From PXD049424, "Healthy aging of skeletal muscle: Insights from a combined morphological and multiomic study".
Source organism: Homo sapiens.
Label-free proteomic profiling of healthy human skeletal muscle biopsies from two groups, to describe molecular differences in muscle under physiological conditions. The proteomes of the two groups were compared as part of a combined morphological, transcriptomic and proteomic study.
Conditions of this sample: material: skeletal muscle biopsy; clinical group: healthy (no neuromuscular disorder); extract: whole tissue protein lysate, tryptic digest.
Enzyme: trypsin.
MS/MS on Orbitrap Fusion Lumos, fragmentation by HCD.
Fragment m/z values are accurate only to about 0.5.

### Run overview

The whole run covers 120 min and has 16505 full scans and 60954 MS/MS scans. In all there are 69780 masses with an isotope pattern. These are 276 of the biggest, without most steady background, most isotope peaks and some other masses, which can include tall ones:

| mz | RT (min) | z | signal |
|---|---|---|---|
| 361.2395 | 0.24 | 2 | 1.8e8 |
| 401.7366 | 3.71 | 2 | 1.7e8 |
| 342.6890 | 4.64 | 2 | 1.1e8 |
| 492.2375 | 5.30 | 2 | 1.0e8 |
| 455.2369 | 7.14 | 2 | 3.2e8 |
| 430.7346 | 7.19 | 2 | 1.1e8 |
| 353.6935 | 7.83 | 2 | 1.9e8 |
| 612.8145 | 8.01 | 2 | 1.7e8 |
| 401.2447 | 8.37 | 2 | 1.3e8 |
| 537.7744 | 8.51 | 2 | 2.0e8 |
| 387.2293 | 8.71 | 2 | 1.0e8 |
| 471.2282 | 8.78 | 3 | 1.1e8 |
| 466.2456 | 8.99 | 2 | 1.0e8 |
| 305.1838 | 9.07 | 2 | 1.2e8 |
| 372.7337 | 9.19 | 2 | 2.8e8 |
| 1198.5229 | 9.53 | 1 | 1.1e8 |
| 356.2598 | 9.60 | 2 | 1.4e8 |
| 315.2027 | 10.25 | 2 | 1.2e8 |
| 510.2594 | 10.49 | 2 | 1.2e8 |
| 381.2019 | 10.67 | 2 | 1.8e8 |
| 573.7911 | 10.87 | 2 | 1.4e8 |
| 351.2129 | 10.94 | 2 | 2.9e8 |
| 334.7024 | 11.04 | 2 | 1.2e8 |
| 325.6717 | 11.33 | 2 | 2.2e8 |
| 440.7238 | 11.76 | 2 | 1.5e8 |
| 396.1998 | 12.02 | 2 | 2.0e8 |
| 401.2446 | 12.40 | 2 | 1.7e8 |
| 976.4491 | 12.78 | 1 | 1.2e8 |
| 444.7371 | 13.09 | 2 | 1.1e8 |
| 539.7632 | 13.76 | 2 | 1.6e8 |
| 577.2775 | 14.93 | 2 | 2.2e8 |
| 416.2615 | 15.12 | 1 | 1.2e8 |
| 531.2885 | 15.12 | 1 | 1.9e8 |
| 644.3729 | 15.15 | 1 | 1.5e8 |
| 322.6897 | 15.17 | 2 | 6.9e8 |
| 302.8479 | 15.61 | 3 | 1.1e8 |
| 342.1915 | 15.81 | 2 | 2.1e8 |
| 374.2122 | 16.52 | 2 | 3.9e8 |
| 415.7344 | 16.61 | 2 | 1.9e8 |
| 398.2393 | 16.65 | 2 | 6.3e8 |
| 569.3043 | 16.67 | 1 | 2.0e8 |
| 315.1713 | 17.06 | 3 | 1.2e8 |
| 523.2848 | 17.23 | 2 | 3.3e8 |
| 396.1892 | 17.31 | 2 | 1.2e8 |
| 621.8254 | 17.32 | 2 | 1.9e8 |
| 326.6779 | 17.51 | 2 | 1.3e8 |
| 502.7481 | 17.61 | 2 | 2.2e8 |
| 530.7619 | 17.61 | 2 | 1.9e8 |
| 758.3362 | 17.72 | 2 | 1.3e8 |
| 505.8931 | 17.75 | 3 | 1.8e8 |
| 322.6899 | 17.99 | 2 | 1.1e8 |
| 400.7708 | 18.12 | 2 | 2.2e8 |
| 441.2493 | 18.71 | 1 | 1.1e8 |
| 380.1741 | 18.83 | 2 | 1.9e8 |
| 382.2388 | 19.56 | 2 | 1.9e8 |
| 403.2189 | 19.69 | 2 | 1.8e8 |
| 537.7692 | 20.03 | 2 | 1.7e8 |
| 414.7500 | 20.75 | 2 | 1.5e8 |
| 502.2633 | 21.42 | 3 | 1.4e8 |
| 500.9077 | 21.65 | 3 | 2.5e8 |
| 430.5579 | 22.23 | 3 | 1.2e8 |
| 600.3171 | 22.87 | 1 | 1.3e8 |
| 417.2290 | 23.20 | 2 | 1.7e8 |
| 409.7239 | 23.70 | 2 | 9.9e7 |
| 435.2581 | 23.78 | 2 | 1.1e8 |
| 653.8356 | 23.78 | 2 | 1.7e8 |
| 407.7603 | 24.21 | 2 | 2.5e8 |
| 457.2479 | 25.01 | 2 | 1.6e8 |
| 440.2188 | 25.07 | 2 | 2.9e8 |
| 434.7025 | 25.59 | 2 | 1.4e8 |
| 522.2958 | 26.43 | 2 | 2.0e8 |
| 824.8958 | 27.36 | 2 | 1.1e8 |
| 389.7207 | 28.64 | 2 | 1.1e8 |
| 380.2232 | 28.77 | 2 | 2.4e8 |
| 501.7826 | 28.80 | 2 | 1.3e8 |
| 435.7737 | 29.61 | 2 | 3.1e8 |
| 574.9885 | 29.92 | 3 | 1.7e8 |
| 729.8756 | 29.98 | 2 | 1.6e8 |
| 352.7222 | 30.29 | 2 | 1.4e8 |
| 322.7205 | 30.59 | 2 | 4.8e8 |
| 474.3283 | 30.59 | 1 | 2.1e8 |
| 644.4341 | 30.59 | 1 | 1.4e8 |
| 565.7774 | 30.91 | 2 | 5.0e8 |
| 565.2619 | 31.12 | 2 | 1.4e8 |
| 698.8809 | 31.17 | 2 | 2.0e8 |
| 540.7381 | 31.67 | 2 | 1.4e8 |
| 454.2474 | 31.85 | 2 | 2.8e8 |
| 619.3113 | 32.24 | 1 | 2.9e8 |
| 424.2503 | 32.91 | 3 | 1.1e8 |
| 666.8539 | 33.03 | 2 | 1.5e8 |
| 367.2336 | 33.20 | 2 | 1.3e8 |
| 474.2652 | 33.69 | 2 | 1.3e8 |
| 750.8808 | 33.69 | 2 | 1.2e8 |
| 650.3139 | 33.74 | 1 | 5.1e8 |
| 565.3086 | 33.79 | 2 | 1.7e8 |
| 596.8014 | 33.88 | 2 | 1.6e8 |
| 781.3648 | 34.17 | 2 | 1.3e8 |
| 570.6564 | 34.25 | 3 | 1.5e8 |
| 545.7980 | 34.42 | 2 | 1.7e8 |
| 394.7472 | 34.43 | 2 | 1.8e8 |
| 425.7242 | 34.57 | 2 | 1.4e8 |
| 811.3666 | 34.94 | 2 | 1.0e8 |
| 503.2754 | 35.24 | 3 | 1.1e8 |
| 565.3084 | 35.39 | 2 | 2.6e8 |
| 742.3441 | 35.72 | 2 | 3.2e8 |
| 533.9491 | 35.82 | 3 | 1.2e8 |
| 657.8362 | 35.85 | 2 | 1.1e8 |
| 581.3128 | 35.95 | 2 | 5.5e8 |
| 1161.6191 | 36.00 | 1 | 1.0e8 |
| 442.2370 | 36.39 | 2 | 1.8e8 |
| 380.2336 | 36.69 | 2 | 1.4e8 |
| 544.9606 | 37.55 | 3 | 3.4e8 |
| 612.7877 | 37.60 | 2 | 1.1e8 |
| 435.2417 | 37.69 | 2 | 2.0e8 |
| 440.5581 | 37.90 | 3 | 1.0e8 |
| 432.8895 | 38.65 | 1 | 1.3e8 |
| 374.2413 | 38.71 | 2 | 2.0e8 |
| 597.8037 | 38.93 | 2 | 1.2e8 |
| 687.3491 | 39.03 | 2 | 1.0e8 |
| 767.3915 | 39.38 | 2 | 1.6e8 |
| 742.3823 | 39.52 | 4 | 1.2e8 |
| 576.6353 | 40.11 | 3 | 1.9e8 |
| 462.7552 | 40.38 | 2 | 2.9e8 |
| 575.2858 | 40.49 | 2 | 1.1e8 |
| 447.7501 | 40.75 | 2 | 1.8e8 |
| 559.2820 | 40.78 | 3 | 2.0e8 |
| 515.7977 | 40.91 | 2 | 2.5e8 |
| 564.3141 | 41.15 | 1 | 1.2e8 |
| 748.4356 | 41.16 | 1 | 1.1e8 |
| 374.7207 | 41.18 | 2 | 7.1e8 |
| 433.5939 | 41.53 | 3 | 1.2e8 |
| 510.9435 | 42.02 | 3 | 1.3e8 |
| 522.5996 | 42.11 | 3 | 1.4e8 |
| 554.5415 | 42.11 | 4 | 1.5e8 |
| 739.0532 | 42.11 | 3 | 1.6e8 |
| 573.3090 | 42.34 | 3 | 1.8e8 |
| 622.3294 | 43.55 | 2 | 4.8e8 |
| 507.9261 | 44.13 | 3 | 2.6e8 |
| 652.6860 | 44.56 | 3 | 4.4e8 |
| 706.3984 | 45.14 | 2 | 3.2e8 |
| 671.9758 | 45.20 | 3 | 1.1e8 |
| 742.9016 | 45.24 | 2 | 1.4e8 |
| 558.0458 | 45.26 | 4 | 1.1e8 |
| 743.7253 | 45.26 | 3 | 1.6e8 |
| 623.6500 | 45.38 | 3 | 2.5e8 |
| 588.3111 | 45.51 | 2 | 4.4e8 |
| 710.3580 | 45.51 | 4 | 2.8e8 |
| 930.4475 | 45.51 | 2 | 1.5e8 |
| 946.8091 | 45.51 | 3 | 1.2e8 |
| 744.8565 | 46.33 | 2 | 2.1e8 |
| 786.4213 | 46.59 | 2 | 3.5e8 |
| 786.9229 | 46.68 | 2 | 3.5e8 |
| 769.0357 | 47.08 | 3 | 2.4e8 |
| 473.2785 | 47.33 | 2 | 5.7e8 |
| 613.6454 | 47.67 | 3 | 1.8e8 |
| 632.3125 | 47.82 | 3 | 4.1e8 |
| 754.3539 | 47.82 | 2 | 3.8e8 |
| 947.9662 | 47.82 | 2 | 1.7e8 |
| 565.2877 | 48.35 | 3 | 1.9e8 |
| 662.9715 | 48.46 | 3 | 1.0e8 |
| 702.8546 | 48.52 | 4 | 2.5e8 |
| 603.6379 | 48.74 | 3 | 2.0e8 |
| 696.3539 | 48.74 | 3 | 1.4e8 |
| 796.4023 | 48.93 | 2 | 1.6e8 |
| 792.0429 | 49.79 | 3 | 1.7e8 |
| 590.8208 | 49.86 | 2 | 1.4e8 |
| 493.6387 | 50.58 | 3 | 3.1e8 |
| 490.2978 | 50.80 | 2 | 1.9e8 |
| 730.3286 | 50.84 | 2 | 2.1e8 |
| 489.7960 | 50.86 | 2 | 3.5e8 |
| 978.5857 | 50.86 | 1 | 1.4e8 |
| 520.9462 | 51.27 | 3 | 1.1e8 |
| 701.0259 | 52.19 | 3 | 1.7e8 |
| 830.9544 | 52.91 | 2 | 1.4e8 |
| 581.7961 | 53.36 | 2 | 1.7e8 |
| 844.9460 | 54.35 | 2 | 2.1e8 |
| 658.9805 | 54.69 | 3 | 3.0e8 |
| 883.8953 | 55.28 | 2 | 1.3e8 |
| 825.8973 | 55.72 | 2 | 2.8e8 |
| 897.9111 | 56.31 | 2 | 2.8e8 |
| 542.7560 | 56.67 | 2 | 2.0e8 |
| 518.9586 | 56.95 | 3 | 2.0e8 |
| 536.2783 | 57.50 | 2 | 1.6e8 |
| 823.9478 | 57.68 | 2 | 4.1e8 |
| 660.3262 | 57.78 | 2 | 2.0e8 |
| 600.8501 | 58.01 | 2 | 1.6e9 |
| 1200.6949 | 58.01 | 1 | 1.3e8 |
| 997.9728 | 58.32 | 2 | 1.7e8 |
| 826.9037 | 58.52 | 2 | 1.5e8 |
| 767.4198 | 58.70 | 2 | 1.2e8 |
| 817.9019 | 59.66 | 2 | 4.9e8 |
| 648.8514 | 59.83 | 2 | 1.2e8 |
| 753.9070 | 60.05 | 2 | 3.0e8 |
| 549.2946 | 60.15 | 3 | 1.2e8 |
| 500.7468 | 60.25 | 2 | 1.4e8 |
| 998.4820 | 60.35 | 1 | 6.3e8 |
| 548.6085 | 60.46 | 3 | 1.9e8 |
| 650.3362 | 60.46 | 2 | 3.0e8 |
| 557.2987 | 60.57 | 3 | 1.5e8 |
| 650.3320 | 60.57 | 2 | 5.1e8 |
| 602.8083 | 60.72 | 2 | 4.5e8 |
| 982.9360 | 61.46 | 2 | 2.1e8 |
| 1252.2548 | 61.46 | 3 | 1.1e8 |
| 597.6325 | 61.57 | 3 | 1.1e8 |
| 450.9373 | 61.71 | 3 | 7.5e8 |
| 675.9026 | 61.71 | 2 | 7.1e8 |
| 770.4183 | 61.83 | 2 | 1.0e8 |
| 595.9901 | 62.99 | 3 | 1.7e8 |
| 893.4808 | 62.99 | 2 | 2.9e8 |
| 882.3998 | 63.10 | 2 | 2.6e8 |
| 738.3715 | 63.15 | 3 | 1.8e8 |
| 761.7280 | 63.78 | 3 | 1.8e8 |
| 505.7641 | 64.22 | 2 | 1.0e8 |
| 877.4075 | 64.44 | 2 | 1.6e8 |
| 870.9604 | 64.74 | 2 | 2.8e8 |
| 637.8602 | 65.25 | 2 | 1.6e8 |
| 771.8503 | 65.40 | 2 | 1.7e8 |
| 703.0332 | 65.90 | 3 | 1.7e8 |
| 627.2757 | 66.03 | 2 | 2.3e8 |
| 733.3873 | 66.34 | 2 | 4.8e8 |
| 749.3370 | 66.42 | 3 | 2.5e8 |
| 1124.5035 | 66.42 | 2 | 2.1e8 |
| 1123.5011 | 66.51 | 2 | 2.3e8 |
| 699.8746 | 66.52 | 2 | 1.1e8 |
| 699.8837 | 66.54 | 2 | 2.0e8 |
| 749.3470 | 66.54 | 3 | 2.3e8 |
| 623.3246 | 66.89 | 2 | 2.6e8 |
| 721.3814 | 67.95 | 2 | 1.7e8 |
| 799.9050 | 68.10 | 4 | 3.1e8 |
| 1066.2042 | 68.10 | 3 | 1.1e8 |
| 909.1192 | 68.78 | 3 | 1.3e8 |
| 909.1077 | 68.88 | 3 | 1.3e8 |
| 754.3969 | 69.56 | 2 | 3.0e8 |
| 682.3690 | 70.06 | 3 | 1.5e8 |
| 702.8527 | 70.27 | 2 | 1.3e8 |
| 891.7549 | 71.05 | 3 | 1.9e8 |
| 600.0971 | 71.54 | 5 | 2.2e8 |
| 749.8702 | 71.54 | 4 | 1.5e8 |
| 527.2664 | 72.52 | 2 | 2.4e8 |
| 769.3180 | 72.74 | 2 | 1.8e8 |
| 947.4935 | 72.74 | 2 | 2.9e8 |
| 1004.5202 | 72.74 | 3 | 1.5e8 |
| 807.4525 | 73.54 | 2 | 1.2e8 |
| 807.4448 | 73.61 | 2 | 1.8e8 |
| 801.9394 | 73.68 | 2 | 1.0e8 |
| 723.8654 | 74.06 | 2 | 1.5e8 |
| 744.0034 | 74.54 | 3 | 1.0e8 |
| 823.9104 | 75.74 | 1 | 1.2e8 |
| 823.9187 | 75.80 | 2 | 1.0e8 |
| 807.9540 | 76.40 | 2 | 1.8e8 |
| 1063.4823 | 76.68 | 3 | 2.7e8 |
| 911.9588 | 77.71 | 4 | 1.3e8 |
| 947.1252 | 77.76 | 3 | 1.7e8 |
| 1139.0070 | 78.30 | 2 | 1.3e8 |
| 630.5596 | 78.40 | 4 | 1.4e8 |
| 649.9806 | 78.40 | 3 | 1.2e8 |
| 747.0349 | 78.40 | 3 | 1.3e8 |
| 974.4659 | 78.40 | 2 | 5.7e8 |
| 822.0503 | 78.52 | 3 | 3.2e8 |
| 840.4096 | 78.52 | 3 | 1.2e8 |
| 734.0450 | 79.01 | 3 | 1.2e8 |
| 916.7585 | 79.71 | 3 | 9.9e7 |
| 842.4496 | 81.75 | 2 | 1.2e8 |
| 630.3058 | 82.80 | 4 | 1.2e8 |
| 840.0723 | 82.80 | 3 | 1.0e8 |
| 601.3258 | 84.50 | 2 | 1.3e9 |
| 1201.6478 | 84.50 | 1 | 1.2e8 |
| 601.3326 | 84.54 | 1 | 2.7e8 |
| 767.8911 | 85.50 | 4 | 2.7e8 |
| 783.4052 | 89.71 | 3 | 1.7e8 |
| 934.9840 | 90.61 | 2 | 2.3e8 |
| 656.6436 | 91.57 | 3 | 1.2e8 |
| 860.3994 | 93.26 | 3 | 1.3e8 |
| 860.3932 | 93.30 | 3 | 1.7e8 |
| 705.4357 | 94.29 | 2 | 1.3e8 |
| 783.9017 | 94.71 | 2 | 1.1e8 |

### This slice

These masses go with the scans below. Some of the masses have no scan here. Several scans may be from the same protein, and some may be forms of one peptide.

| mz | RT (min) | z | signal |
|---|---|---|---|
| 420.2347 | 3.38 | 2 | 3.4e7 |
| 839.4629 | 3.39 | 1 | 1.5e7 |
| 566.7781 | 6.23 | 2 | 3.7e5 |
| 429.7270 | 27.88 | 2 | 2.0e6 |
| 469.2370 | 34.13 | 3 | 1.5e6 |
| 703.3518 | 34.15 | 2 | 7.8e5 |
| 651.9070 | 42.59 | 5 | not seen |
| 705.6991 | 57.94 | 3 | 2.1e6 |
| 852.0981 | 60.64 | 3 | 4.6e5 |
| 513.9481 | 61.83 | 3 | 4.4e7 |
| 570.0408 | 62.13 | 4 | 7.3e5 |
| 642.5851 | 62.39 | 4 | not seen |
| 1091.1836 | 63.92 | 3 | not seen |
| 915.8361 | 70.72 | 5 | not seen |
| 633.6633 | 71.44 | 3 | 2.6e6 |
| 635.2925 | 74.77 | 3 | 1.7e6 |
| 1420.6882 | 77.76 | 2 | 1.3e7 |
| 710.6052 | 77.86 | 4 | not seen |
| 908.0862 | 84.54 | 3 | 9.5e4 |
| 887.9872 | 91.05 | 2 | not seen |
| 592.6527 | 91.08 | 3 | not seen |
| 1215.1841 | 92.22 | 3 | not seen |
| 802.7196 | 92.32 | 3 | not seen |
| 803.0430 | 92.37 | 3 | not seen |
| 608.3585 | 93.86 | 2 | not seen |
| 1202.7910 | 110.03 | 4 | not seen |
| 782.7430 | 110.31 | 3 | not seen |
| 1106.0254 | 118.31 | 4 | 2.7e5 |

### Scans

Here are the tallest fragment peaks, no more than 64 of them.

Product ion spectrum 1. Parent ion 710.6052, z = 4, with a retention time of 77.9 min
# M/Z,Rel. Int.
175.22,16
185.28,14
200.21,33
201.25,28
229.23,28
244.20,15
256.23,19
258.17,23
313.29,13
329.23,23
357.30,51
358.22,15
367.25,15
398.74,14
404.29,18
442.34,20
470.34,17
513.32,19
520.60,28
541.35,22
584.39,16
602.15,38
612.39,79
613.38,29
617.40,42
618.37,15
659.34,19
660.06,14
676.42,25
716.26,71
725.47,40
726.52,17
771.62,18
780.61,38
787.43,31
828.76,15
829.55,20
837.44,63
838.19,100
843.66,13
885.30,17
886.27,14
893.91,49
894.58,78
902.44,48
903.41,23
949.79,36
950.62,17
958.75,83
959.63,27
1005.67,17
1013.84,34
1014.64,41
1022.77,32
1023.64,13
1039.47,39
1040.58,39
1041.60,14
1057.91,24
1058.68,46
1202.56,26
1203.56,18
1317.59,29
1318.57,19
Potential peptides:
1) VEQIAAIAQELNELDYHDAVNVNDR	almost certain
From: Alpha-actinin-2 (ACTN2, P35609)
Labelled peaks: 175.22 is y1 | 404.29 is y3 | 617.40 is y5 | 787.43 is y7 | 902.44 is y8 | 1039.47 is y9 | 1202.56 is y10 | 1317.59 is y11 | 659.34 is y11++ | 780.61 is y13++ | 837.44 is y14++ | 893.91 is y15++ | 958.75 is y16++ | 1022.77 is y17++ | 1057.91 is y18++ | 229.23 is b2 | 357.30 is b3 | 470.34 is b4 | 541.35 is b5 | 612.39 is b6 | 725.47 is b7 | 329.23 is a3 | 442.34 is a4 | 513.32 is a5 | 520.60 is y13+++ or y9++ | 716.26 is y6 or y12++ | 358.22 is b3 13C | 613.38 is b6 13C | 618.37 is y5 13C | 726.52 is b7 13C | 903.41 is y8 13C | 1203.56 is y10 13C | 1318.57 is y11 13C

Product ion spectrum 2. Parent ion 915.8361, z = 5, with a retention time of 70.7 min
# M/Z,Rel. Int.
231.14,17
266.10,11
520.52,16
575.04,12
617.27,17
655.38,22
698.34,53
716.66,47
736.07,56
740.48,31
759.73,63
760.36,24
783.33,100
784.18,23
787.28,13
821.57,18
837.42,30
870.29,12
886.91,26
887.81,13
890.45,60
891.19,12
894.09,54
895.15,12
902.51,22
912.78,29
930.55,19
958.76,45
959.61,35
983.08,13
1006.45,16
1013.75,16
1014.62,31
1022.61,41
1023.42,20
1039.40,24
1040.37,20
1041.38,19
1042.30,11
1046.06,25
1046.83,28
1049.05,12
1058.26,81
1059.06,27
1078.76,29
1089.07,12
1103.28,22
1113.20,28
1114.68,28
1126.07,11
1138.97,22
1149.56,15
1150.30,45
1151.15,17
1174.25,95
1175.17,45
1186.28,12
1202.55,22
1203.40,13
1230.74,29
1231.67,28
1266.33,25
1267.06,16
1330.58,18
Potential peptides:
1) KHEAFESDLAAHQ(+0.98)DRVEQIAAIAQELNELDYHDAVNVNDR	about even
2) KHEAFESDLAAHQDRVEQ(+0.98)IAAIAQELNELDYHDAVNVNDR	less likely
3) KHEAFESDLAAHQDRVEQIAAIAQ(+0.98)ELNELDYHDAVNVNDR	less likely
4) KHEAFESDLAAHQDRVEQIAAIAQELNELDYHDAVNVNDR via the M+1 peak	less likely
From: Alpha-actinin-2 (ACTN2, P35609), if the peptide is right
Labelled peaks (first sequence): 617.27 is y5 | 716.66 is y6 | 787.28 is y7 | 902.51 is y8 | 1039.40 is y9 | 1202.55 is y10 | 837.42 is y14++ | 894.09 is y15++ | 958.76 is y16++ | 1022.61 is y17++ | 1058.26 is y18++ | 1114.68 is y19++ | 1150.30 is y20++ | 266.10 is b2 | 983.08 is b17++ | 1138.97 is b20++ | 759.73 is b20+++ | 1267.06 is b23++ | 1330.58 is b24++ | 1006.45 is b27+++ | 520.52 is y9++ or b9-H2O++ | 1203.40 is y10 13C

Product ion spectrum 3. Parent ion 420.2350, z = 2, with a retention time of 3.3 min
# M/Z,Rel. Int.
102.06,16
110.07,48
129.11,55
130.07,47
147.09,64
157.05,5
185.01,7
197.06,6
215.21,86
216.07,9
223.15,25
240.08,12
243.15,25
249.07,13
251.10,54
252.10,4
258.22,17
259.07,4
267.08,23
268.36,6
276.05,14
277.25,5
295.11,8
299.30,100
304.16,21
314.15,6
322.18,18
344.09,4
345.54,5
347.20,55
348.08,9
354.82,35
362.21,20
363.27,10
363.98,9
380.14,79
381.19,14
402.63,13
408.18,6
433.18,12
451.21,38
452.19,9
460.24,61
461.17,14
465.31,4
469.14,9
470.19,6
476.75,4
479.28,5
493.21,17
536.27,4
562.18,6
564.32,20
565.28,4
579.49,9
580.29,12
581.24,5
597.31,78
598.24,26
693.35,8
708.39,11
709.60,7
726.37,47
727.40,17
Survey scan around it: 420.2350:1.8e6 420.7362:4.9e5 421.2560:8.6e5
Potential peptides:
1) LEHLAEK	almost certain
From: Alpha-actinin-2 (ACTN2, P35609)
Labelled peaks: 147.09 is y1 | 276.05 is y2 | 347.20 is y3 | 460.24 is y4 | 597.31 is y5 | 299.30 is y5++ | 726.37 is y6 | 243.15 is b2 | 380.14 is b3 | 493.21 is b4 | 564.32 is b5 | 693.35 is b6 | 129.11 is y1-H2O | 580.29 is y5-NH3 | 708.39 is y6-H2O | 362.21 is b3-H2O | 215.21 is a2 | 465.31 is a4 | 536.27 is a5 | 110.07 is immonium H | 381.19 is b3 13C | 461.17 is y4 13C | 565.28 is b5 13C | 581.24 is y5-NH3 13C | 598.24 is y5 13C | 727.40 is y6 13C

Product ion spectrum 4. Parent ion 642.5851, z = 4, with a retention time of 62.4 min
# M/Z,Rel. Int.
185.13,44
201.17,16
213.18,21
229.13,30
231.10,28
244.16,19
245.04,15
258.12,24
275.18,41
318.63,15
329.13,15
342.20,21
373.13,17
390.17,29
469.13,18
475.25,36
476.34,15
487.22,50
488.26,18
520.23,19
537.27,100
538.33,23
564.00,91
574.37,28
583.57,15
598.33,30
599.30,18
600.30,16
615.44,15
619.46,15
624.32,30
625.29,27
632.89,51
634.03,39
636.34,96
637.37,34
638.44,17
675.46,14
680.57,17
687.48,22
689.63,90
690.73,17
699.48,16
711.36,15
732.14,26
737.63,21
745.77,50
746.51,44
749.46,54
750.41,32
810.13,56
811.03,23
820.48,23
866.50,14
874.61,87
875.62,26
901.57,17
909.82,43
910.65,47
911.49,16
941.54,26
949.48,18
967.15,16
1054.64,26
Potential peptides: no confident match

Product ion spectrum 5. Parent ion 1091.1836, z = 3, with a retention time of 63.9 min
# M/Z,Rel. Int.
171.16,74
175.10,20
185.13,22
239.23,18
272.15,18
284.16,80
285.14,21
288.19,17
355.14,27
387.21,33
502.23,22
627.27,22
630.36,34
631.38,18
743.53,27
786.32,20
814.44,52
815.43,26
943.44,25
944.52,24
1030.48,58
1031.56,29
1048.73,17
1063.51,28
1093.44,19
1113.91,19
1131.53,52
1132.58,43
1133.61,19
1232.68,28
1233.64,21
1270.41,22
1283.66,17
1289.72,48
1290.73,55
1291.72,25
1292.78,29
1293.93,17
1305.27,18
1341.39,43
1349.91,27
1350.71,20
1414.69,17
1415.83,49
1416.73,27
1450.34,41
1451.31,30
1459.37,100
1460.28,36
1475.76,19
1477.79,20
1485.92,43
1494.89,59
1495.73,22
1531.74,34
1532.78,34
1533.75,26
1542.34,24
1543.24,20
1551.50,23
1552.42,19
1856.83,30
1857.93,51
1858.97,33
Potential peptides:
1) AVLASMDNENMHTPDIGGQ(+0.98)GTTSEAIQDVIR	more likely than not
2) AVLASMDNENMHTPDIGGQGTTSEAIQDVIR via the M+1 peak	less likely
From: Isocitrate dehydrogenase [NAD] subunit gamma, mitochondrial (IDH3G, P51553)
Labelled peaks (first sequence): 175.10 is y1 | 288.19 is y2 | 387.21 is y3 | 502.23 is y4 | 630.36 is y5 | 743.53 is y6 | 814.44 is y7 | 943.44 is y8 | 1030.48 is y9 | 1131.53 is y10 | 1232.68 is y11 | 1289.72 is y12 | 1475.76 is y14 | 1857.93 is y18 | 1048.73 is y20++ | 1113.91 is y21++ | 1292.78 is y24++ | 1349.91 is y25++ | 1415.83 is y26++ | 1459.37 is y27++ | 1494.89 is y28++ | 1551.50 is y29++ | 171.16 is b2 | 284.16 is b3 | 355.14 is b4 | 1414.69 is b13 | 1283.66 is y24-H2O++ | 1542.34 is y29-H2O++ | 631.38 is y5 13C | 815.43 is y7 13C | 1031.56 is y9 13C | 1132.58 is y10 13C | 1233.64 is y11 13C | 1858.97 is y18 13C

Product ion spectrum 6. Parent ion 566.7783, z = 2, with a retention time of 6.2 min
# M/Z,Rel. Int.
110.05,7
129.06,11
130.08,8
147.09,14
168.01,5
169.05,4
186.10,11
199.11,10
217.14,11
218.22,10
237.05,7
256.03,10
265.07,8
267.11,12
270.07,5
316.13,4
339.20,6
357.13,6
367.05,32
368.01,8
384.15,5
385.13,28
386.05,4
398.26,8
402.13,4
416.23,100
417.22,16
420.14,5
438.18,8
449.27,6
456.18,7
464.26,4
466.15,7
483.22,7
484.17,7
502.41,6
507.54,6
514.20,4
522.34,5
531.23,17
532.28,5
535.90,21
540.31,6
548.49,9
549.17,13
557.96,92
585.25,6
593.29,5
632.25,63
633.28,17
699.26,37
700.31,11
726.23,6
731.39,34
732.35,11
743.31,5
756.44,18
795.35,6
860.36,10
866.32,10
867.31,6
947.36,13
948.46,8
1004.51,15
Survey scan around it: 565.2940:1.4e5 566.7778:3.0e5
Potential peptides:
1) QGSEVTDPTAK	almost certain
From: Xin actin-binding repeat-containing protein 1 (XIRP1, Q702N8)
Labelled peaks: 147.09 is y1 | 416.23 is y4 | 531.23 is y5 | 632.25 is y6 | 731.39 is y7 | 860.36 is y8 | 947.36 is y9 | 1004.51 is y10 | 186.10 is b2 | 402.13 is b4 | 129.06 is y1-H2O | 398.26 is y4-H2O | 514.20 is y5-NH3 | 168.01 is b2-H2O | 256.03 is b3-NH3 | 384.15 is b4-H2O | 385.13 is b4-NH3 | 483.22 is b5-H2O | 585.25 is b6-NH3 | 699.26 is b7-H2O | 557.96 is precursor-H2O++ | 386.05 is b4-NH3 13C | 417.22 is y4 13C | 532.28 is y5 13C | 633.28 is y6 13C | 700.31 is b7-H2O 13C | 732.35 is y7 13C | 948.46 is y9 13C

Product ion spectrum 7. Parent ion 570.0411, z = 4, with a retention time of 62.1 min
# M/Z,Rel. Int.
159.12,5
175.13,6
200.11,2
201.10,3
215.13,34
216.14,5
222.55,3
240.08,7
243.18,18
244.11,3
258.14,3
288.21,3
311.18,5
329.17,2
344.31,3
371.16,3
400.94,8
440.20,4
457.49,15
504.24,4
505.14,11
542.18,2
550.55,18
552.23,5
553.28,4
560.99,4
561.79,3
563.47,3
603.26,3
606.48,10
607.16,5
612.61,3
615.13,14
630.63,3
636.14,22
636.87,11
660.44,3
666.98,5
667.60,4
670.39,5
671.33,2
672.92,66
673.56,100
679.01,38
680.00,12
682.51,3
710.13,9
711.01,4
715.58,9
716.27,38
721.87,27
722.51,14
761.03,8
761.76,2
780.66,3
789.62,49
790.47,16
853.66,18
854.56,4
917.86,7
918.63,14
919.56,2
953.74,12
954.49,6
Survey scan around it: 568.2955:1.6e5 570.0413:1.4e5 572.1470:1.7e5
Potential peptides:
1) LEQAEKGYEEWLLNEIRR via the M+1 peak	about even
2) LEQAEKGYEEWLLN(+0.98)EIRR	less likely
From: Alpha-actinin-2 (ACTN2, P35609) (or a close relative), if the peptide is right
Labelled peaks (first sequence): 175.13 is y1 | 457.49 is y7++ | 550.55 is y8++ | 615.13 is y9++ | 761.03 is y11++ | 789.62 is y12++ | 853.66 is y13++ | 953.74 is y15++ | 636.14 is y15+++ | 679.01 is y16+++ | 721.87 is y17+++ | 243.18 is b2 | 371.16 is b3 | 673.56 is b11-H2O++ | 215.13 is a2 | 159.12 is immonium W

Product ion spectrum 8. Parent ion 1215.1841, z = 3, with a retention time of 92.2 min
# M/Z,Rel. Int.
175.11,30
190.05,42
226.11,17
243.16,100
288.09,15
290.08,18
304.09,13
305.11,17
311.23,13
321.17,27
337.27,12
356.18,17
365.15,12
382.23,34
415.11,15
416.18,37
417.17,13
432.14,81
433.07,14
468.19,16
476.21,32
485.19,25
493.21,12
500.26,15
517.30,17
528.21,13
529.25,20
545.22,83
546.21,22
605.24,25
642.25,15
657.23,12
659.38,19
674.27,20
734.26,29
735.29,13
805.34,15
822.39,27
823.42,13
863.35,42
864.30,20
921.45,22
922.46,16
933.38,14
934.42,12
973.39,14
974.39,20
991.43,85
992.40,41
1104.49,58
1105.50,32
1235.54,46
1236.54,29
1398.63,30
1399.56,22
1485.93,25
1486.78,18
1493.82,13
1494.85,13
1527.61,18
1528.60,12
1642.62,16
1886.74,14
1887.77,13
Potential peptides:
1) (+42.01)-M(+15.99)NQIEPGVQYNYVYDEDEYMIQEEEWDR	highly likely
From: Alpha-actinin-2 (ACTN2, P35609)
Labelled peaks: 175.11 is y1 | 290.08 is y2 | 476.21 is y3 | 605.24 is y4 | 734.26 is y5 | 863.35 is y6 | 991.43 is y7 | 1104.49 is y8 | 1235.54 is y9 | 1398.63 is y10 | 1527.61 is y11 | 1642.62 is y12 | 1886.74 is y14 | 1485.93 is y23++ | 190.05 is b1 | 304.09 is b2 | 432.14 is b3 | 545.22 is b4 | 674.27 is b5 | 973.39 is y7-H2O | 974.39 is y7-NH3 | 415.11 is b3-NH3 | 657.23 is b5-NH3 | 528.21 is b4-NH3 or b9++ | 433.07 is b3 13C | 546.21 is b4 13C | 735.29 is y5 13C | 864.30 is y6 13C | 992.40 is y7 13C | 1105.50 is y8 13C | 1236.54 is y9 13C | 1399.56 is y10 13C | 1528.60 is y11 13C | 1887.77 is y14 13C

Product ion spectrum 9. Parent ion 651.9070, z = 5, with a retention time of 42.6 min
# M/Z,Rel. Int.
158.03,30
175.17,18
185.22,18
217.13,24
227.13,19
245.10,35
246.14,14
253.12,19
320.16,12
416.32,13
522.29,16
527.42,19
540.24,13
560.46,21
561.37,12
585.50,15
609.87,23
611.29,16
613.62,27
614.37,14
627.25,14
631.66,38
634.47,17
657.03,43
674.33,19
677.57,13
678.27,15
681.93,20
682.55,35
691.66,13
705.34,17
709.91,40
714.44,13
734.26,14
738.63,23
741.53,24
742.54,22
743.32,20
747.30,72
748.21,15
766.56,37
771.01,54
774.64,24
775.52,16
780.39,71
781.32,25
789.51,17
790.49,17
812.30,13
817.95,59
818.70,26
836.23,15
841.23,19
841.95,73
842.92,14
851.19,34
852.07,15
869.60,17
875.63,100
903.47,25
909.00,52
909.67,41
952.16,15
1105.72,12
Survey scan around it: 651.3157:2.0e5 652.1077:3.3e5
Potential peptides:
1) GTQIEENPLEENILAGEAASQAGDSGNEAANR	about even
From: Ankyrin repeat and IBR domain-containing protein 1 (ANKIB1, Q9P2G1), if the peptide is right
Labelled peaks: 175.17 is y1 | 560.46 is y5 | 674.33 is y6 | 709.91 is y15++ | 774.64 is y16++ | 158.03 is y1-NH3

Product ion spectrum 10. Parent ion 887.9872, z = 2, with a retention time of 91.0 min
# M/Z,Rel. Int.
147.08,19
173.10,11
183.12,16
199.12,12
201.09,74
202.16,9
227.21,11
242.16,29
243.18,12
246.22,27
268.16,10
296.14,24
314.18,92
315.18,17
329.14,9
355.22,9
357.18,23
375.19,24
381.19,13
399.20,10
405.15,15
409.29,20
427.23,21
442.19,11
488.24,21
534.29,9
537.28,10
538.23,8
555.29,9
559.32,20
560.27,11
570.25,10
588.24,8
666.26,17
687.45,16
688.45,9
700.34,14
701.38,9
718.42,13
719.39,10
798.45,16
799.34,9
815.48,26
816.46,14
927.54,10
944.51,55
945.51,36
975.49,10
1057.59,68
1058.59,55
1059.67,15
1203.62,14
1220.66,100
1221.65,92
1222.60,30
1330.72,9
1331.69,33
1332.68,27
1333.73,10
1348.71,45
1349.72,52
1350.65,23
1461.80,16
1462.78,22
Potential peptides:
1) EALLQYLEQQALEVK	almost certain
From: Tropomodulin-4 (TMOD4, Q9NZQ9)
Labelled peaks: 147.08 is y1 | 246.22 is y2 | 375.19 is y3 | 488.24 is y4 | 559.32 is y5 | 687.45 is y6 | 815.48 is y7 | 944.51 is y8 | 1057.59 is y9 | 1220.66 is y10 | 1348.71 is y11 | 1461.80 is y12 | 201.09 is b2 | 314.18 is b3 | 427.23 is b4 | 555.29 is b5 | 718.42 is b6 | 357.18 is y3-H2O | 798.45 is y7-NH3 | 1203.62 is y10-NH3 | 1330.72 is y11-H2O | 1331.69 is y11-NH3 | 183.12 is b2-H2O | 296.14 is b3-H2O | 409.29 is b4-H2O | 537.28 is b5-H2O | 700.34 is b6-H2O | 173.10 is a2 | 399.20 is a4 or y7-H2O++ | 688.45 is y6 13C | 799.34 is y7-NH3 13C | 816.46 is y7 13C | 945.51 is y8 13C | 1058.59 is y9 13C | 1221.65 is y10 13C | 1332.68 is y11-NH3 13C

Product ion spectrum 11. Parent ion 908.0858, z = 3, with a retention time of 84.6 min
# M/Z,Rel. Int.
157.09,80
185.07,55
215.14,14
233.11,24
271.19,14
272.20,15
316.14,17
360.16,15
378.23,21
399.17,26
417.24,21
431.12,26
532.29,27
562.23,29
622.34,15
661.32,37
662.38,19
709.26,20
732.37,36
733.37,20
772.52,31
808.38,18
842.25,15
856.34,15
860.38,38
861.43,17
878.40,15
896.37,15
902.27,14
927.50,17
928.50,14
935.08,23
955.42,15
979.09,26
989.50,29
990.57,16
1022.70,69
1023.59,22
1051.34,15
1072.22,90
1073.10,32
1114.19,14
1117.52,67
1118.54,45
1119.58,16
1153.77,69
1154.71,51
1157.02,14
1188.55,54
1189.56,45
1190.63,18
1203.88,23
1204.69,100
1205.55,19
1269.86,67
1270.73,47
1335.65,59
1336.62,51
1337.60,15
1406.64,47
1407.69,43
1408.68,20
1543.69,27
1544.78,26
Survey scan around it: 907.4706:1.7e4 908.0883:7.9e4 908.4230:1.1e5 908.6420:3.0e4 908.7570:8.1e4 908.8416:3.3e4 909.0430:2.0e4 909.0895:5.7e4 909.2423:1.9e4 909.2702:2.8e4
Potential peptides:
1) AIMTYVSCFYHAFAGAEQAETAANR	almost certain
From: Alpha-actinin-2 (ACTN2, P35609) (or a close relative)
Labelled peaks: 360.16 is y3 | 532.29 is y5 | 661.32 is y6 | 732.37 is y7 | 860.38 is y8 | 989.50 is y9 | 1117.52 is y11 | 1188.55 is y12 | 1335.65 is y13 | 1406.64 is y14 | 1543.69 is y15 | 772.52 is y15++ | 927.50 is y17++ | 979.09 is y18++ | 1022.70 is y19++ | 1072.22 is y20++ | 1153.77 is y21++ | 1203.88 is y22++ | 1269.86 is y23++ | 185.07 is b2 | 316.14 is b3 | 417.24 is b4 | 271.19 is y2-H2O | 272.20 is y2-NH3 | 399.17 is b4-H2O | 562.23 is b5-H2O | 157.09 is a2 or y1-H2O | 431.12 is y4 or y8++ | 902.27 is precursor-H2O+++ | 662.38 is y6 13C | 733.37 is y7 13C | 861.43 is y8 13C | 990.57 is y9 13C | 1118.54 is y11 13C | 1189.56 is y12 13C | 1336.62 is y13 13C | 1407.69 is y14 13C | 1544.78 is y15 13C

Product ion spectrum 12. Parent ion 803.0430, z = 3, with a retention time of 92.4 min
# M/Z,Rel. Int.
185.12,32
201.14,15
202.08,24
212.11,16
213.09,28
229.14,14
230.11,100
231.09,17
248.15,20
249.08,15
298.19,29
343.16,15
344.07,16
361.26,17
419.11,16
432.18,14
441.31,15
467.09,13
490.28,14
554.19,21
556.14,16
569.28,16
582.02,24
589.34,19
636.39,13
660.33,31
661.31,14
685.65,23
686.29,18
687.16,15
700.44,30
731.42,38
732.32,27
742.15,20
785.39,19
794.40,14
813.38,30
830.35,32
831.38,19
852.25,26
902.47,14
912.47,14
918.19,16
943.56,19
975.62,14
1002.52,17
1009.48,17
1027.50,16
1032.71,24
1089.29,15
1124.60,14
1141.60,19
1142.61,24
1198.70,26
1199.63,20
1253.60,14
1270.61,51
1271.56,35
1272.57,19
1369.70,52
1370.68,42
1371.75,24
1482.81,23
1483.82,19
Potential peptides:
1) DNLDDMGYIVEN(+0.98)DVIMHALTK	highly likely
From: Ubiquinone biosynthesis monooxygenase COQ6, mitochondrial (COQ6, Q9Y2Z9)
Labelled peaks: 248.15 is y2 | 361.26 is y3 | 432.18 is y4 | 700.44 is y6 | 813.38 is y7 | 912.47 is y8 | 1027.50 is y9 | 1142.61 is y10 | 636.39 is y11++ | 918.19 is y16++ | 975.62 is y17++ | 230.11 is b2 | 343.16 is b3 | 1124.60 is y10-H2O | 1253.60 is y11-H2O | 212.11 is b2-H2O | 213.09 is b2-NH3 | 556.14 is b5-NH3 | 202.08 is a2 | 686.29 is b6-H2O or y12++ | 1009.48 is y9-H2O or a9

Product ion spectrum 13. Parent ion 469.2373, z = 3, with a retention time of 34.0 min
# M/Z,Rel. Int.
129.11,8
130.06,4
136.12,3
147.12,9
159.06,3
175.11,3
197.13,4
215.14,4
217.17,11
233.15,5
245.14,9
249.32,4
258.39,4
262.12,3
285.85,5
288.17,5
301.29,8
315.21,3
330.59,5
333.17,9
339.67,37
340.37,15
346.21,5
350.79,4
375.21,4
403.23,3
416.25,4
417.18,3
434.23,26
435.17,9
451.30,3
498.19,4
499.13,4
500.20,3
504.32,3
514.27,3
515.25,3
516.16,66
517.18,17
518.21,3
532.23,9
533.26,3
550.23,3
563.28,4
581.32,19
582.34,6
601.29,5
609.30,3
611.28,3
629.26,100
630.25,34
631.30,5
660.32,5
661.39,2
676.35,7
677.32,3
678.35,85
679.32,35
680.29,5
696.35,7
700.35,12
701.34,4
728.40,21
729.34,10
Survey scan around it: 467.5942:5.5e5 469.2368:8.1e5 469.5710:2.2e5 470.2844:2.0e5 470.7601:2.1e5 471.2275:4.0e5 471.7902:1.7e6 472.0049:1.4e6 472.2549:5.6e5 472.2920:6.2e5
Potential peptides:
1) ERDDLVPFTGEK	almost certain
From: Tropomodulin-4 (TMOD4, Q9NZQ9)
Labelled peaks: 147.12 is y1 | 333.17 is y3 | 434.23 is y4 | 581.32 is y5 | 678.35 is y6 | 339.67 is y6++ | 516.16 is b4 | 629.26 is b5 | 728.40 is b6 | 129.11 is y1-H2O | 416.25 is y4-H2O | 563.28 is y5-H2O | 498.19 is b4-H2O | 611.28 is b5-H2O | 435.17 is y4 13C | 517.18 is b4 13C | 582.34 is y5 13C | 630.25 is b5 13C | 679.32 is y6 13C | 729.34 is b6 13C

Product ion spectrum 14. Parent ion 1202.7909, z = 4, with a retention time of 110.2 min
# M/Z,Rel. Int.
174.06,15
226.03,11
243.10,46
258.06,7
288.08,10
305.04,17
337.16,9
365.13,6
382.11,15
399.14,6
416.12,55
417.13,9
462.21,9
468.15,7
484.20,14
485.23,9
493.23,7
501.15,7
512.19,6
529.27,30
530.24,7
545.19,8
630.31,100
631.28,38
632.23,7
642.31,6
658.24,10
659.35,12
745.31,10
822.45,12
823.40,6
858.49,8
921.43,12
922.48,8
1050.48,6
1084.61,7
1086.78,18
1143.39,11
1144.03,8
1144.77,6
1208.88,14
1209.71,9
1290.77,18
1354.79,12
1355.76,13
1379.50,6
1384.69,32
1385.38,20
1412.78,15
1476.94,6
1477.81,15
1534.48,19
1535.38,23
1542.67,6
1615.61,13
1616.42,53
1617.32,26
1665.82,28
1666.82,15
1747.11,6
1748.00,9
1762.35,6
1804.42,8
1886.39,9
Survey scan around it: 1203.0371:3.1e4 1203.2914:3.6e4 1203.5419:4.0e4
Potential peptides:
1) (+42.01)-MNQIEPGVQYNYVYDEDEYMIQEEEWDRDLLLDPAWEK	almost certain
From: Alpha-actinin-2 (ACTN2, P35609)
Labelled peaks: 462.21 is y3 | 630.31 is y5 | 745.31 is y6 | 858.49 is y7 | 1084.61 is y9 | 1355.76 is y11 | 1086.78 is y17++ | 1143.39 is y18++ | 1208.88 is y19++ | 1354.79 is y21++ | 1476.94 is y23++ | 1534.48 is y24++ | 1615.61 is y25++ | 1747.11 is y27++ | 1384.69 is y33+++ | 174.06 is b1 | 288.08 is b2 | 416.12 is b3 | 529.27 is b4 | 658.24 is b5 | 258.06 is y2-H2O | 399.14 is b3-NH3 | 512.19 is b4-NH3 | 417.13 is b3 13C | 530.24 is b4 13C | 631.28 is y5 13C

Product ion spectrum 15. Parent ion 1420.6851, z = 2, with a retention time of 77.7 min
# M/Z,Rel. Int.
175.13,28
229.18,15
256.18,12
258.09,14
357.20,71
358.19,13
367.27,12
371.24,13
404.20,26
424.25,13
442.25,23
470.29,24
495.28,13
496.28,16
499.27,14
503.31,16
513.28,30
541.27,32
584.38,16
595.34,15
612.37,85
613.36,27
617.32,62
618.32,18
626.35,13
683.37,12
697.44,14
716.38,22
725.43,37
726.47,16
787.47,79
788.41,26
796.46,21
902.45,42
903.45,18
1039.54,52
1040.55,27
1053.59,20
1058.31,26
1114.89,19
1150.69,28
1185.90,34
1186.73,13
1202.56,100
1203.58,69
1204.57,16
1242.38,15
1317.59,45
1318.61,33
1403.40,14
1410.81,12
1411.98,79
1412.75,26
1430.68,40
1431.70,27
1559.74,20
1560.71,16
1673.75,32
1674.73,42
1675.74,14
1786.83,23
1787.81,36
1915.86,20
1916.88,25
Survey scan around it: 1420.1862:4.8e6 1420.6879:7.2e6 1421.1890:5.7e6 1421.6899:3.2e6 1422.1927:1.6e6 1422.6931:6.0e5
Relative to scan 1, this peptide measures about 0.96 Da heavier. Shared peaks include that scan's y1, y3, y5, y7, y8, y9, y10 and y11.
Potential peptides:
1) VEQIAAIAQELN(+0.98)ELDYHDAVNVNDR	highly likely
From: Alpha-actinin-2 (ACTN2, P35609)
Labelled peaks: 175.13 is y1 | 404.20 is y3 | 503.31 is y4 | 617.32 is y5 | 716.38 is y6 | 787.47 is y7 | 902.45 is y8 | 1039.54 is y9 | 1202.56 is y10 | 1317.59 is y11 | 1430.68 is y12 | 1559.74 is y13 | 1674.73 is y14 | 1787.81 is y15 | 1916.88 is y16 | 1150.69 is y20++ | 1185.90 is y21++ | 229.18 is b2 | 357.20 is b3 | 470.29 is b4 | 541.27 is b5 | 612.37 is b6 | 725.43 is b7 | 796.46 is b8 | 1053.59 is b10 | 1410.81 is b13 | 595.34 is b6-NH3 | 442.25 is a4 | 513.28 is a5 | 584.38 is a6 | 697.44 is a7 | 1411.98 is precursor-H2O++ | 358.19 is b3 13C | 613.36 is b6 13C | 618.32 is y5 13C | 726.47 is b7 13C | 788.41 is y7 13C | 903.45 is y8 13C | 1040.55 is y9 13C | 1203.58 is y10 13C | 1318.61 is y11 13C | 1431.70 is y12 13C | 1560.71 is y13 13C | 1675.74 is y14 13C

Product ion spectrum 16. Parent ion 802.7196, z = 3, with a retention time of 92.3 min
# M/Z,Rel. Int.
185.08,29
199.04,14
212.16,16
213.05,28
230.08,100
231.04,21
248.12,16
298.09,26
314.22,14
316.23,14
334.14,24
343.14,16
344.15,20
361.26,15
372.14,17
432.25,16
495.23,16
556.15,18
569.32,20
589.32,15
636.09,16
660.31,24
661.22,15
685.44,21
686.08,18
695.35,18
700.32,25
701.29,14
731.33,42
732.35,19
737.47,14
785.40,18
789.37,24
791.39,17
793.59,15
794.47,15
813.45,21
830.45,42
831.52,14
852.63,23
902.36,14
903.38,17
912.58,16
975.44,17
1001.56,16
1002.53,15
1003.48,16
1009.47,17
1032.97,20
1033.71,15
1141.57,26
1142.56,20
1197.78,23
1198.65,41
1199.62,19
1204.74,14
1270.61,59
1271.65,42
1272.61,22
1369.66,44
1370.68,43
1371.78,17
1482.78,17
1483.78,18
Against scan 12, the neutral mass is about 0.97 Da lighter. The peaks in common include that scan's y2, y3, y4, y6, y7, y8, y11++ and y17++.
Potential peptides:
1) DNLDDMGYIVENDVIMHALTK	almost certain
From: Ubiquinone biosynthesis monooxygenase COQ6, mitochondrial (COQ6, Q9Y2Z9)
Labelled peaks: 248.12 is y2 | 361.26 is y3 | 432.25 is y4 | 569.32 is y5 | 700.32 is y6 | 813.45 is y7 | 912.58 is y8 | 1141.57 is y10 | 1270.61 is y11 | 636.09 is y11++ | 1369.66 is y12 | 685.44 is y12++ | 1482.78 is y13 | 495.23 is y13+++ | 975.44 is y17++ | 1032.97 is y18++ | 230.08 is b2 | 343.14 is b3 | 344.15 is y3-NH3 | 213.05 is b2-NH3 | 556.15 is b5-NH3 | 1009.47 is y9-H2O or a9 | 701.29 is y6 13C | 1142.56 is y10 13C | 1271.65 is y11 13C | 1370.68 is y12 13C | 1483.78 is y13 13C

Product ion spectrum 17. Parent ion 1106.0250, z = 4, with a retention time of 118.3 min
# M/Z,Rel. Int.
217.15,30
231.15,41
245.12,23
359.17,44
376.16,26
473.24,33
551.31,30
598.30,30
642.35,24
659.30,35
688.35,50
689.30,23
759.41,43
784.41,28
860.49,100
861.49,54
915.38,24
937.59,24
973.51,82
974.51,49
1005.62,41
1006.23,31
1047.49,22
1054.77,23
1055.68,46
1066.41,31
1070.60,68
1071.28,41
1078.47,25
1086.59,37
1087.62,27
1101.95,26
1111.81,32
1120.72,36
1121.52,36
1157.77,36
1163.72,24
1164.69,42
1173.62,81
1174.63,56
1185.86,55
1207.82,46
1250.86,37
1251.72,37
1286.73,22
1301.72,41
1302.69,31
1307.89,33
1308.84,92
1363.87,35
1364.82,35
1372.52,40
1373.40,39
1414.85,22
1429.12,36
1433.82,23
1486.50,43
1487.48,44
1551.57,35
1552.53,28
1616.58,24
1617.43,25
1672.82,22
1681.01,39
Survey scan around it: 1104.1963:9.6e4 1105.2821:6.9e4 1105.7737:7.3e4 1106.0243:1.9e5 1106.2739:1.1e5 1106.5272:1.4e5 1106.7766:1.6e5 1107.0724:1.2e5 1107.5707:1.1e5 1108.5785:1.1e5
Potential peptides:
1) AAPFNNWMEGAMEDLQDMFIVHSIEEIQSLITAHEQFK via the M+1 peak	more likely than not
From: Alpha-actinin-2 (ACTN2, P35609), if the peptide is right
Labelled peaks: 551.31 is y4 | 688.35 is y5 | 759.41 is y6 | 860.49 is y7 | 973.51 is y8 | 1086.59 is y9 | 1173.62 is y10 | 1301.72 is y11 | 1414.85 is y12 | 1672.82 is y14 | 1005.62 is y17++ | 1111.81 is y19++ | 1250.86 is y21++ | 1372.52 is y23++ | 1429.12 is y24++ | 1486.50 is y25++ | 1616.58 is y27++ | 1120.72 is y29+++ | 1163.72 is y30+++ | 598.30 is b6-NH3 | 784.41 is b7-NH3 | 915.38 is b8-NH3 or y23+++ | 689.30 is y5 13C | 861.49 is y7 13C | 974.51 is y8 13C | 1087.62 is y9 13C | 1174.63 is y10 13C | 1302.69 is y11 13C

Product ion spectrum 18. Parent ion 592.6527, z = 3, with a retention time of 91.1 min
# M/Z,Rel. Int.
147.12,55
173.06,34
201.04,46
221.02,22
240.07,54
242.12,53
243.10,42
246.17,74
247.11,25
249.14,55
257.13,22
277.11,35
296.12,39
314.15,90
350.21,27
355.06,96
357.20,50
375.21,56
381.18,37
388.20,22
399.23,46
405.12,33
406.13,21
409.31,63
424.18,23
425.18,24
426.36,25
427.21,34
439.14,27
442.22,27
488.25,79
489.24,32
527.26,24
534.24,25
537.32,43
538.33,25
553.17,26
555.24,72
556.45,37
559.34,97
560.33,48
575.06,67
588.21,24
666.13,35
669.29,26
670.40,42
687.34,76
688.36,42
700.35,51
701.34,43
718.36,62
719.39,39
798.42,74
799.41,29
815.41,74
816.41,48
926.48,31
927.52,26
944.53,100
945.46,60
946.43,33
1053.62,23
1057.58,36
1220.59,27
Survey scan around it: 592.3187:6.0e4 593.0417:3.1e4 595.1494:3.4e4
Compared with scan 10, this peptide measures about 0.98 Da heavier. Shared peaks include scan 10's b5, b6, y1, y2, y3, y4, y5 and y6.
Potential peptides:
1) EALLQYLEQ(+0.98)QALEVK	about even
2) EALLQYLEQQALEVK via the M+1 peak	less likely
3) EALLQYLEQQ(+0.98)ALEVK	less likely
4) EALLQ(+0.98)YLEQQALEVK	less likely
From: Tropomodulin-4 (TMOD4, Q9NZQ9)
Labelled peaks (first sequence): 147.12 is y1 | 246.17 is y2 | 375.21 is y3 | 488.25 is y4 | 559.34 is y5 | 687.34 is y6 | 201.04 is b2 | 314.15 is b3 | 427.21 is b4 | 555.24 is b5 | 718.36 is b6 | 815.41 is b14++ | 669.29 is y6-H2O | 296.12 is b3-H2O | 537.32 is b5-H2O | 700.35 is b6-H2O | 173.06 is a2 | 527.26 is a5 | 489.24 is y4 13C | 560.33 is y5 13C | 688.36 is y6 13C

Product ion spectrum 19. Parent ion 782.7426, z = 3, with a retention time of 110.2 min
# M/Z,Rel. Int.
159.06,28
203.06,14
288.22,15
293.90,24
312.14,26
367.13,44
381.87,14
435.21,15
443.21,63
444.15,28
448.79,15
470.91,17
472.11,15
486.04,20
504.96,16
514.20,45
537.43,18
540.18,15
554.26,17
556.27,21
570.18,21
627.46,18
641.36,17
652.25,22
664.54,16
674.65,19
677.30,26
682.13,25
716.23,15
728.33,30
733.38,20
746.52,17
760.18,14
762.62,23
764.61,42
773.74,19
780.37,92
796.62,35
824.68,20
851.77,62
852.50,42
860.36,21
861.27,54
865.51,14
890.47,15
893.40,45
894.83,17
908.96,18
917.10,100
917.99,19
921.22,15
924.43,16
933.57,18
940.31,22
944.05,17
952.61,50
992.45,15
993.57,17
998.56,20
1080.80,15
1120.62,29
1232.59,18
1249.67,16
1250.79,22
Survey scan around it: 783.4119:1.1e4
Potential peptides:
1) (-17.03)-QSIMAIQNEVEKVIQSYNIR	almost certain
From: Alpha-actinin-2 (ACTN2, P35609)
Labelled peaks: 288.22 is y2 | 652.25 is y5 | 780.37 is y6 | 893.40 is y7 | 992.45 is y8 | 1120.62 is y9 | 1249.67 is y10 | 796.62 is y13++ | 860.36 is y14++ | 917.10 is y15++ | 952.61 is y16++ | 312.14 is b3 | 443.21 is b4 | 514.20 is b5 | 998.56 is b9 | 1232.59 is y10-NH3

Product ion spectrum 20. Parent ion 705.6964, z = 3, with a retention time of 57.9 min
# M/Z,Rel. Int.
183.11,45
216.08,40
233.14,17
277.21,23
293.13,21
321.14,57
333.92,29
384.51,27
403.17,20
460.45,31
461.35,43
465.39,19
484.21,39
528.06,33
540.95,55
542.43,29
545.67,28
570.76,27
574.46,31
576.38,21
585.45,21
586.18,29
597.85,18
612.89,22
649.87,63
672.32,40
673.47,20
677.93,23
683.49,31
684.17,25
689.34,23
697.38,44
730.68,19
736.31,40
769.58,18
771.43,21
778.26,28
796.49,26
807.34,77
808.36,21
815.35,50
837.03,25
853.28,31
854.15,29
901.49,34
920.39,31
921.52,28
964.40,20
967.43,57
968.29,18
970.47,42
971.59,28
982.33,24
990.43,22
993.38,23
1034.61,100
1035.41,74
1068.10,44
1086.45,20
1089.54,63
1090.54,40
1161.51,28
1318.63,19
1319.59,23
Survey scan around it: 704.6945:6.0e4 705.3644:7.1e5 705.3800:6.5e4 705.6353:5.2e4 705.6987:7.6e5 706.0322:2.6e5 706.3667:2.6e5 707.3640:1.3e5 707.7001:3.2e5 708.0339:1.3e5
Potential peptides:
1) LNKDDPIGNINLAM(+15.99)EIAEK via the M+1 peak	highly likely
From: Alpha-actinin-2 (ACTN2, P35609)
Labelled peaks: 460.45 is y4 | 736.31 is y6 | 807.34 is y7 | 920.39 is y8 | 1034.61 is y9 | 574.46 is y10++ | 1318.63 is y12 | 586.18 is b5 | 683.49 is b6 | 796.49 is b7 | 853.28 is b8 | 967.43 is b9 | 484.21 is b9++ | 540.95 is b10++ | 597.85 is b11++ | 778.26 is b7-H2O | 808.36 is y7 13C | 968.29 is b9 13C | 1035.41 is y9 13C

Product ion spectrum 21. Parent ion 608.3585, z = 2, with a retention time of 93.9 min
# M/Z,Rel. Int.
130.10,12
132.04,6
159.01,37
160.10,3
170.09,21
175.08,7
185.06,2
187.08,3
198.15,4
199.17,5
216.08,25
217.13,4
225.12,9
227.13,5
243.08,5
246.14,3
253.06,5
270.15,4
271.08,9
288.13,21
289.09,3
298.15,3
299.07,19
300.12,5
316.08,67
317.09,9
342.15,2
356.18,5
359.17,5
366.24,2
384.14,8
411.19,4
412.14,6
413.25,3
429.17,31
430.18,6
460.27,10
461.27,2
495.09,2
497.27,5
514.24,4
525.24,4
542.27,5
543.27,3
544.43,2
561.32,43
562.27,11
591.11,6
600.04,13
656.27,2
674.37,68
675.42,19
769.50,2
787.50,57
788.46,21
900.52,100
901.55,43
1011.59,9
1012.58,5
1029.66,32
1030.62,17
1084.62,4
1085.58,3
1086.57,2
Potential peptides:
1) WELLLTTIAR	almost certain
From: Alpha-actinin-2 (ACTN2, P35609)
Labelled peaks: 175.08 is y1 | 246.14 is y2 | 359.17 is y3 | 460.27 is y4 | 561.32 is y5 | 674.37 is y6 | 787.50 is y7 | 900.52 is y8 | 1029.66 is y9 | 316.08 is b2 | 429.17 is b3 | 542.27 is b4 | 342.15 is y3-NH3 | 769.50 is y7-H2O | 1011.59 is y9-H2O | 298.15 is b2-H2O | 299.07 is b2-NH3 | 411.19 is b3-H2O | 288.13 is a2 | 514.24 is a4 | 430.18 is b3 13C | 461.27 is y4 13C | 562.27 is y5 13C | 675.42 is y6 13C | 788.46 is y7 13C | 901.55 is y8 13C | 1030.62 is y9 13C

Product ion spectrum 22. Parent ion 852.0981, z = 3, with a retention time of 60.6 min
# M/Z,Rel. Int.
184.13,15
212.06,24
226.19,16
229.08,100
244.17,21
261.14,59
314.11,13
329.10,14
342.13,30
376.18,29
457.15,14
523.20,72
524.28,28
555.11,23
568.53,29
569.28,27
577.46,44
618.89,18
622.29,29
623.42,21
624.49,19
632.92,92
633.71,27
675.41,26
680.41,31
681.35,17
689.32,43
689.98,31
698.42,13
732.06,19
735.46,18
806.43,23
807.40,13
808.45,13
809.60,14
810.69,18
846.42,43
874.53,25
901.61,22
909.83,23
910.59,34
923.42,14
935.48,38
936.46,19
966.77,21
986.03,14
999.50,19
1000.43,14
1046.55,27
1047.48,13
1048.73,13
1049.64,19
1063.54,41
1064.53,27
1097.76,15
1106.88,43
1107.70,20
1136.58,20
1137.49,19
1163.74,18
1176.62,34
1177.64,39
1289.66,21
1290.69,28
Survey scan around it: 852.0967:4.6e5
Potential peptides:
1) NNIDKLEGDHQLIQ(+0.98)EALVFDNK	more likely than not
2) NNIDKLEGDHQLIQEALVFDNK via the M+1 peak	less likely
From: Alpha-actinin-2 (ACTN2, P35609)
Labelled peaks (first sequence): 261.14 is y2 | 376.18 is y3 | 523.20 is y4 | 622.29 is y5 | 735.46 is y6 | 806.43 is y7 | 935.48 is y8 | 1064.53 is y9 | 1177.64 is y10 | 1290.69 is y11 | 1049.64 is y18++ | 1106.88 is y19++ | 1163.74 is y20++ | 229.08 is b2 | 342.13 is b3 | 457.15 is b4 | 698.42 is b6 | 999.50 is b9 | 1136.58 is b10 | 632.92 is b11++ | 689.32 is b12++ | 810.69 is b14++ | 910.59 is b16++ | 244.17 is y2-NH3 | 1046.55 is y9-H2O | 212.06 is b2-NH3 | 901.61 is b16-H2O++ | 314.11 is a3 | 680.41 is b6-H2O or b12-H2O++ | 846.42 is precursor-H2O+++ | 524.28 is y4 13C | 807.40 is y7 13C | 936.46 is y8 13C | 1000.43 is b9 13C

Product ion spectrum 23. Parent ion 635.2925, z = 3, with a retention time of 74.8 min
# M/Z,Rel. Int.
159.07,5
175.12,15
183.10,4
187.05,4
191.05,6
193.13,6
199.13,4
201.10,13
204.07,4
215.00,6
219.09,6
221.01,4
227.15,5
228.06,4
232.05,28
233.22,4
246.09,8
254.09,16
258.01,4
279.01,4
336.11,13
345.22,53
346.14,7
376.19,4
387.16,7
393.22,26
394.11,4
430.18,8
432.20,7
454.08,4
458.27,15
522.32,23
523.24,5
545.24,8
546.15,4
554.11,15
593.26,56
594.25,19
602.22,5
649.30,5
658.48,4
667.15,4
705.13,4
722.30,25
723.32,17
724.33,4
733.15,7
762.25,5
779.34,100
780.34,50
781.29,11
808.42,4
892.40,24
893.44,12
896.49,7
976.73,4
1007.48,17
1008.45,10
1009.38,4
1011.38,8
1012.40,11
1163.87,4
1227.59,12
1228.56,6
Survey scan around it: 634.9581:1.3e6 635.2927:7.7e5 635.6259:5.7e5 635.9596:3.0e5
Potential peptides:
1) AC(+57.02)LISMGYDLGEAEFAR via the M+1 peak	highly likely
From: Alpha-actinin-2 (ACTN2, P35609)
Labelled peaks: 175.12 is y1 | 246.09 is y2 | 393.22 is y3 | 522.32 is y4 | 593.26 is y5 | 722.30 is y6 | 779.34 is y7 | 892.40 is y8 | 1007.48 is y9 | 1227.59 is y11 | 232.05 is b2 | 345.22 is b3 | 458.27 is b4 | 545.24 is b5 | 896.49 is b8 | 1011.38 is b9 | 376.19 is y3-NH3 | 204.07 is a2 | 394.11 is y3 13C | 523.24 is y4 13C | 546.15 is b5 13C | 594.25 is y5 13C | 780.34 is y7 13C | 893.44 is y8 13C | 1008.45 is y9 13C | 1228.56 is y11 13C

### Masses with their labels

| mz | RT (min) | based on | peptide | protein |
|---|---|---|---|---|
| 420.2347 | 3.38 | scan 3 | LEHLAEK | ACTN2 |
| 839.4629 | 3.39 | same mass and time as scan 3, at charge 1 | LEHLAEK | ACTN2 |
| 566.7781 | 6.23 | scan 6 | QGSEVTDPTAK | XIRP1 |
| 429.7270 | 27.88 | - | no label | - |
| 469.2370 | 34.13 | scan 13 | ERDDLVPFTGEK | TMOD4 |
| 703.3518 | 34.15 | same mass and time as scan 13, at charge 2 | ERDDLVPFTGEK | TMOD4 |
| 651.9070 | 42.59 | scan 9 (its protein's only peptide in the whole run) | GTQIEENPLEENILAGEAASQAGDSGNEAANR (uncertain) | ANKIB1, if the peptide is right (rests on one peptide) |
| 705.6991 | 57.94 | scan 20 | LNKDDPIGNINLAM(+15.99)EIAEK via the M+1 peak | ACTN2 |
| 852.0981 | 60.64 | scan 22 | NNIDKLEGDHQLIQ(+0.98)EALVFDNK (uncertain) | ACTN2 |
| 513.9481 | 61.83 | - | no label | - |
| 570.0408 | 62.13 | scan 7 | LEQAEKGYEEWLLNEIRR via the M+1 peak (only a guess) | ACTN2 (or a close relative), if the peptide is right |
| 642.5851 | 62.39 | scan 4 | no label | - |
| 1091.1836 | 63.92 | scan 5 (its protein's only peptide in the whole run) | AVLASMDNENMHTPDIGGQ(+0.98)GTTSEAIQDVIR (uncertain) | IDH3G (rests on one peptide) |
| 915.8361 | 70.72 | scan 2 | KHEAFESDLAAHQ(+0.98)DRVEQIAAIAQELNELDYHDAVNVNDR (only a guess) | ACTN2, if the peptide is right |
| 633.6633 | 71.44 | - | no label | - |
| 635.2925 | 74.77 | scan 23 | AC(+57.02)LISMGYDLGEAEFAR via the M+1 peak | ACTN2 |
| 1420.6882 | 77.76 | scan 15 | VEQIAAIAQELN(+0.98)ELDYHDAVNVNDR | ACTN2 |
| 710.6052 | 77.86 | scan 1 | VEQIAAIAQELNELDYHDAVNVNDR | ACTN2 |
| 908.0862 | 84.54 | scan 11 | AIMTYVSCFYHAFAGAEQAETAANR | ACTN2 (or a close relative) |
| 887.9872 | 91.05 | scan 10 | EALLQYLEQQALEVK | TMOD4 |
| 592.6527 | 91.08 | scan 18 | EALLQYLEQ(+0.98)QALEVK (modification uncertain) | TMOD4 |
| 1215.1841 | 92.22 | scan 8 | (+42.01)-M(+15.99)NQIEPGVQYNYVYDEDEYMIQEEEWDR | ACTN2 |
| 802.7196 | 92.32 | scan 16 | DNLDDMGYIVENDVIMHALTK | COQ6 |
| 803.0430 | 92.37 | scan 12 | DNLDDMGYIVEN(+0.98)DVIMHALTK | COQ6 |
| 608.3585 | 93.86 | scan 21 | WELLLTTIAR | ACTN2 |
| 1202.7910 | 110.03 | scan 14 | (+42.01)-MNQIEPGVQYNYVYDEDEYMIQEEEWDRDLLLDPAWEK | ACTN2 |
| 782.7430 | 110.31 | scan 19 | (-17.03)-QSIMAIQNEVEKVIQSYNIR | ACTN2 |
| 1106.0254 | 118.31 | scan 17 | AAPFNNWMEGAMEDLQDMFIVHSIEEIQSLITAHEQFK via the M+1 peak (uncertain) | ACTN2, if the peptide is right |

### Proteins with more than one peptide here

- Scans 1, 3, 8, 11, 14, 15, 19, 20, 21, 22 and 23: 10 peptides of Alpha-actinin-2 (ACTN2, P35609). These scans cover residues 1-38, 203-221, 244-268, 399-405, 458-482, 573-592, 690-711, 724-733 and 780-796 of its 894 residues. 1 of the peptides could also come from a close relative. Scans 2, 7 and 17 may belong here too.
- Scans 10, 13 and 18: 2 peptides of Tropomodulin-4 (TMOD4, Q9NZQ9). These scans cover residues 66-92 of its 345 residues.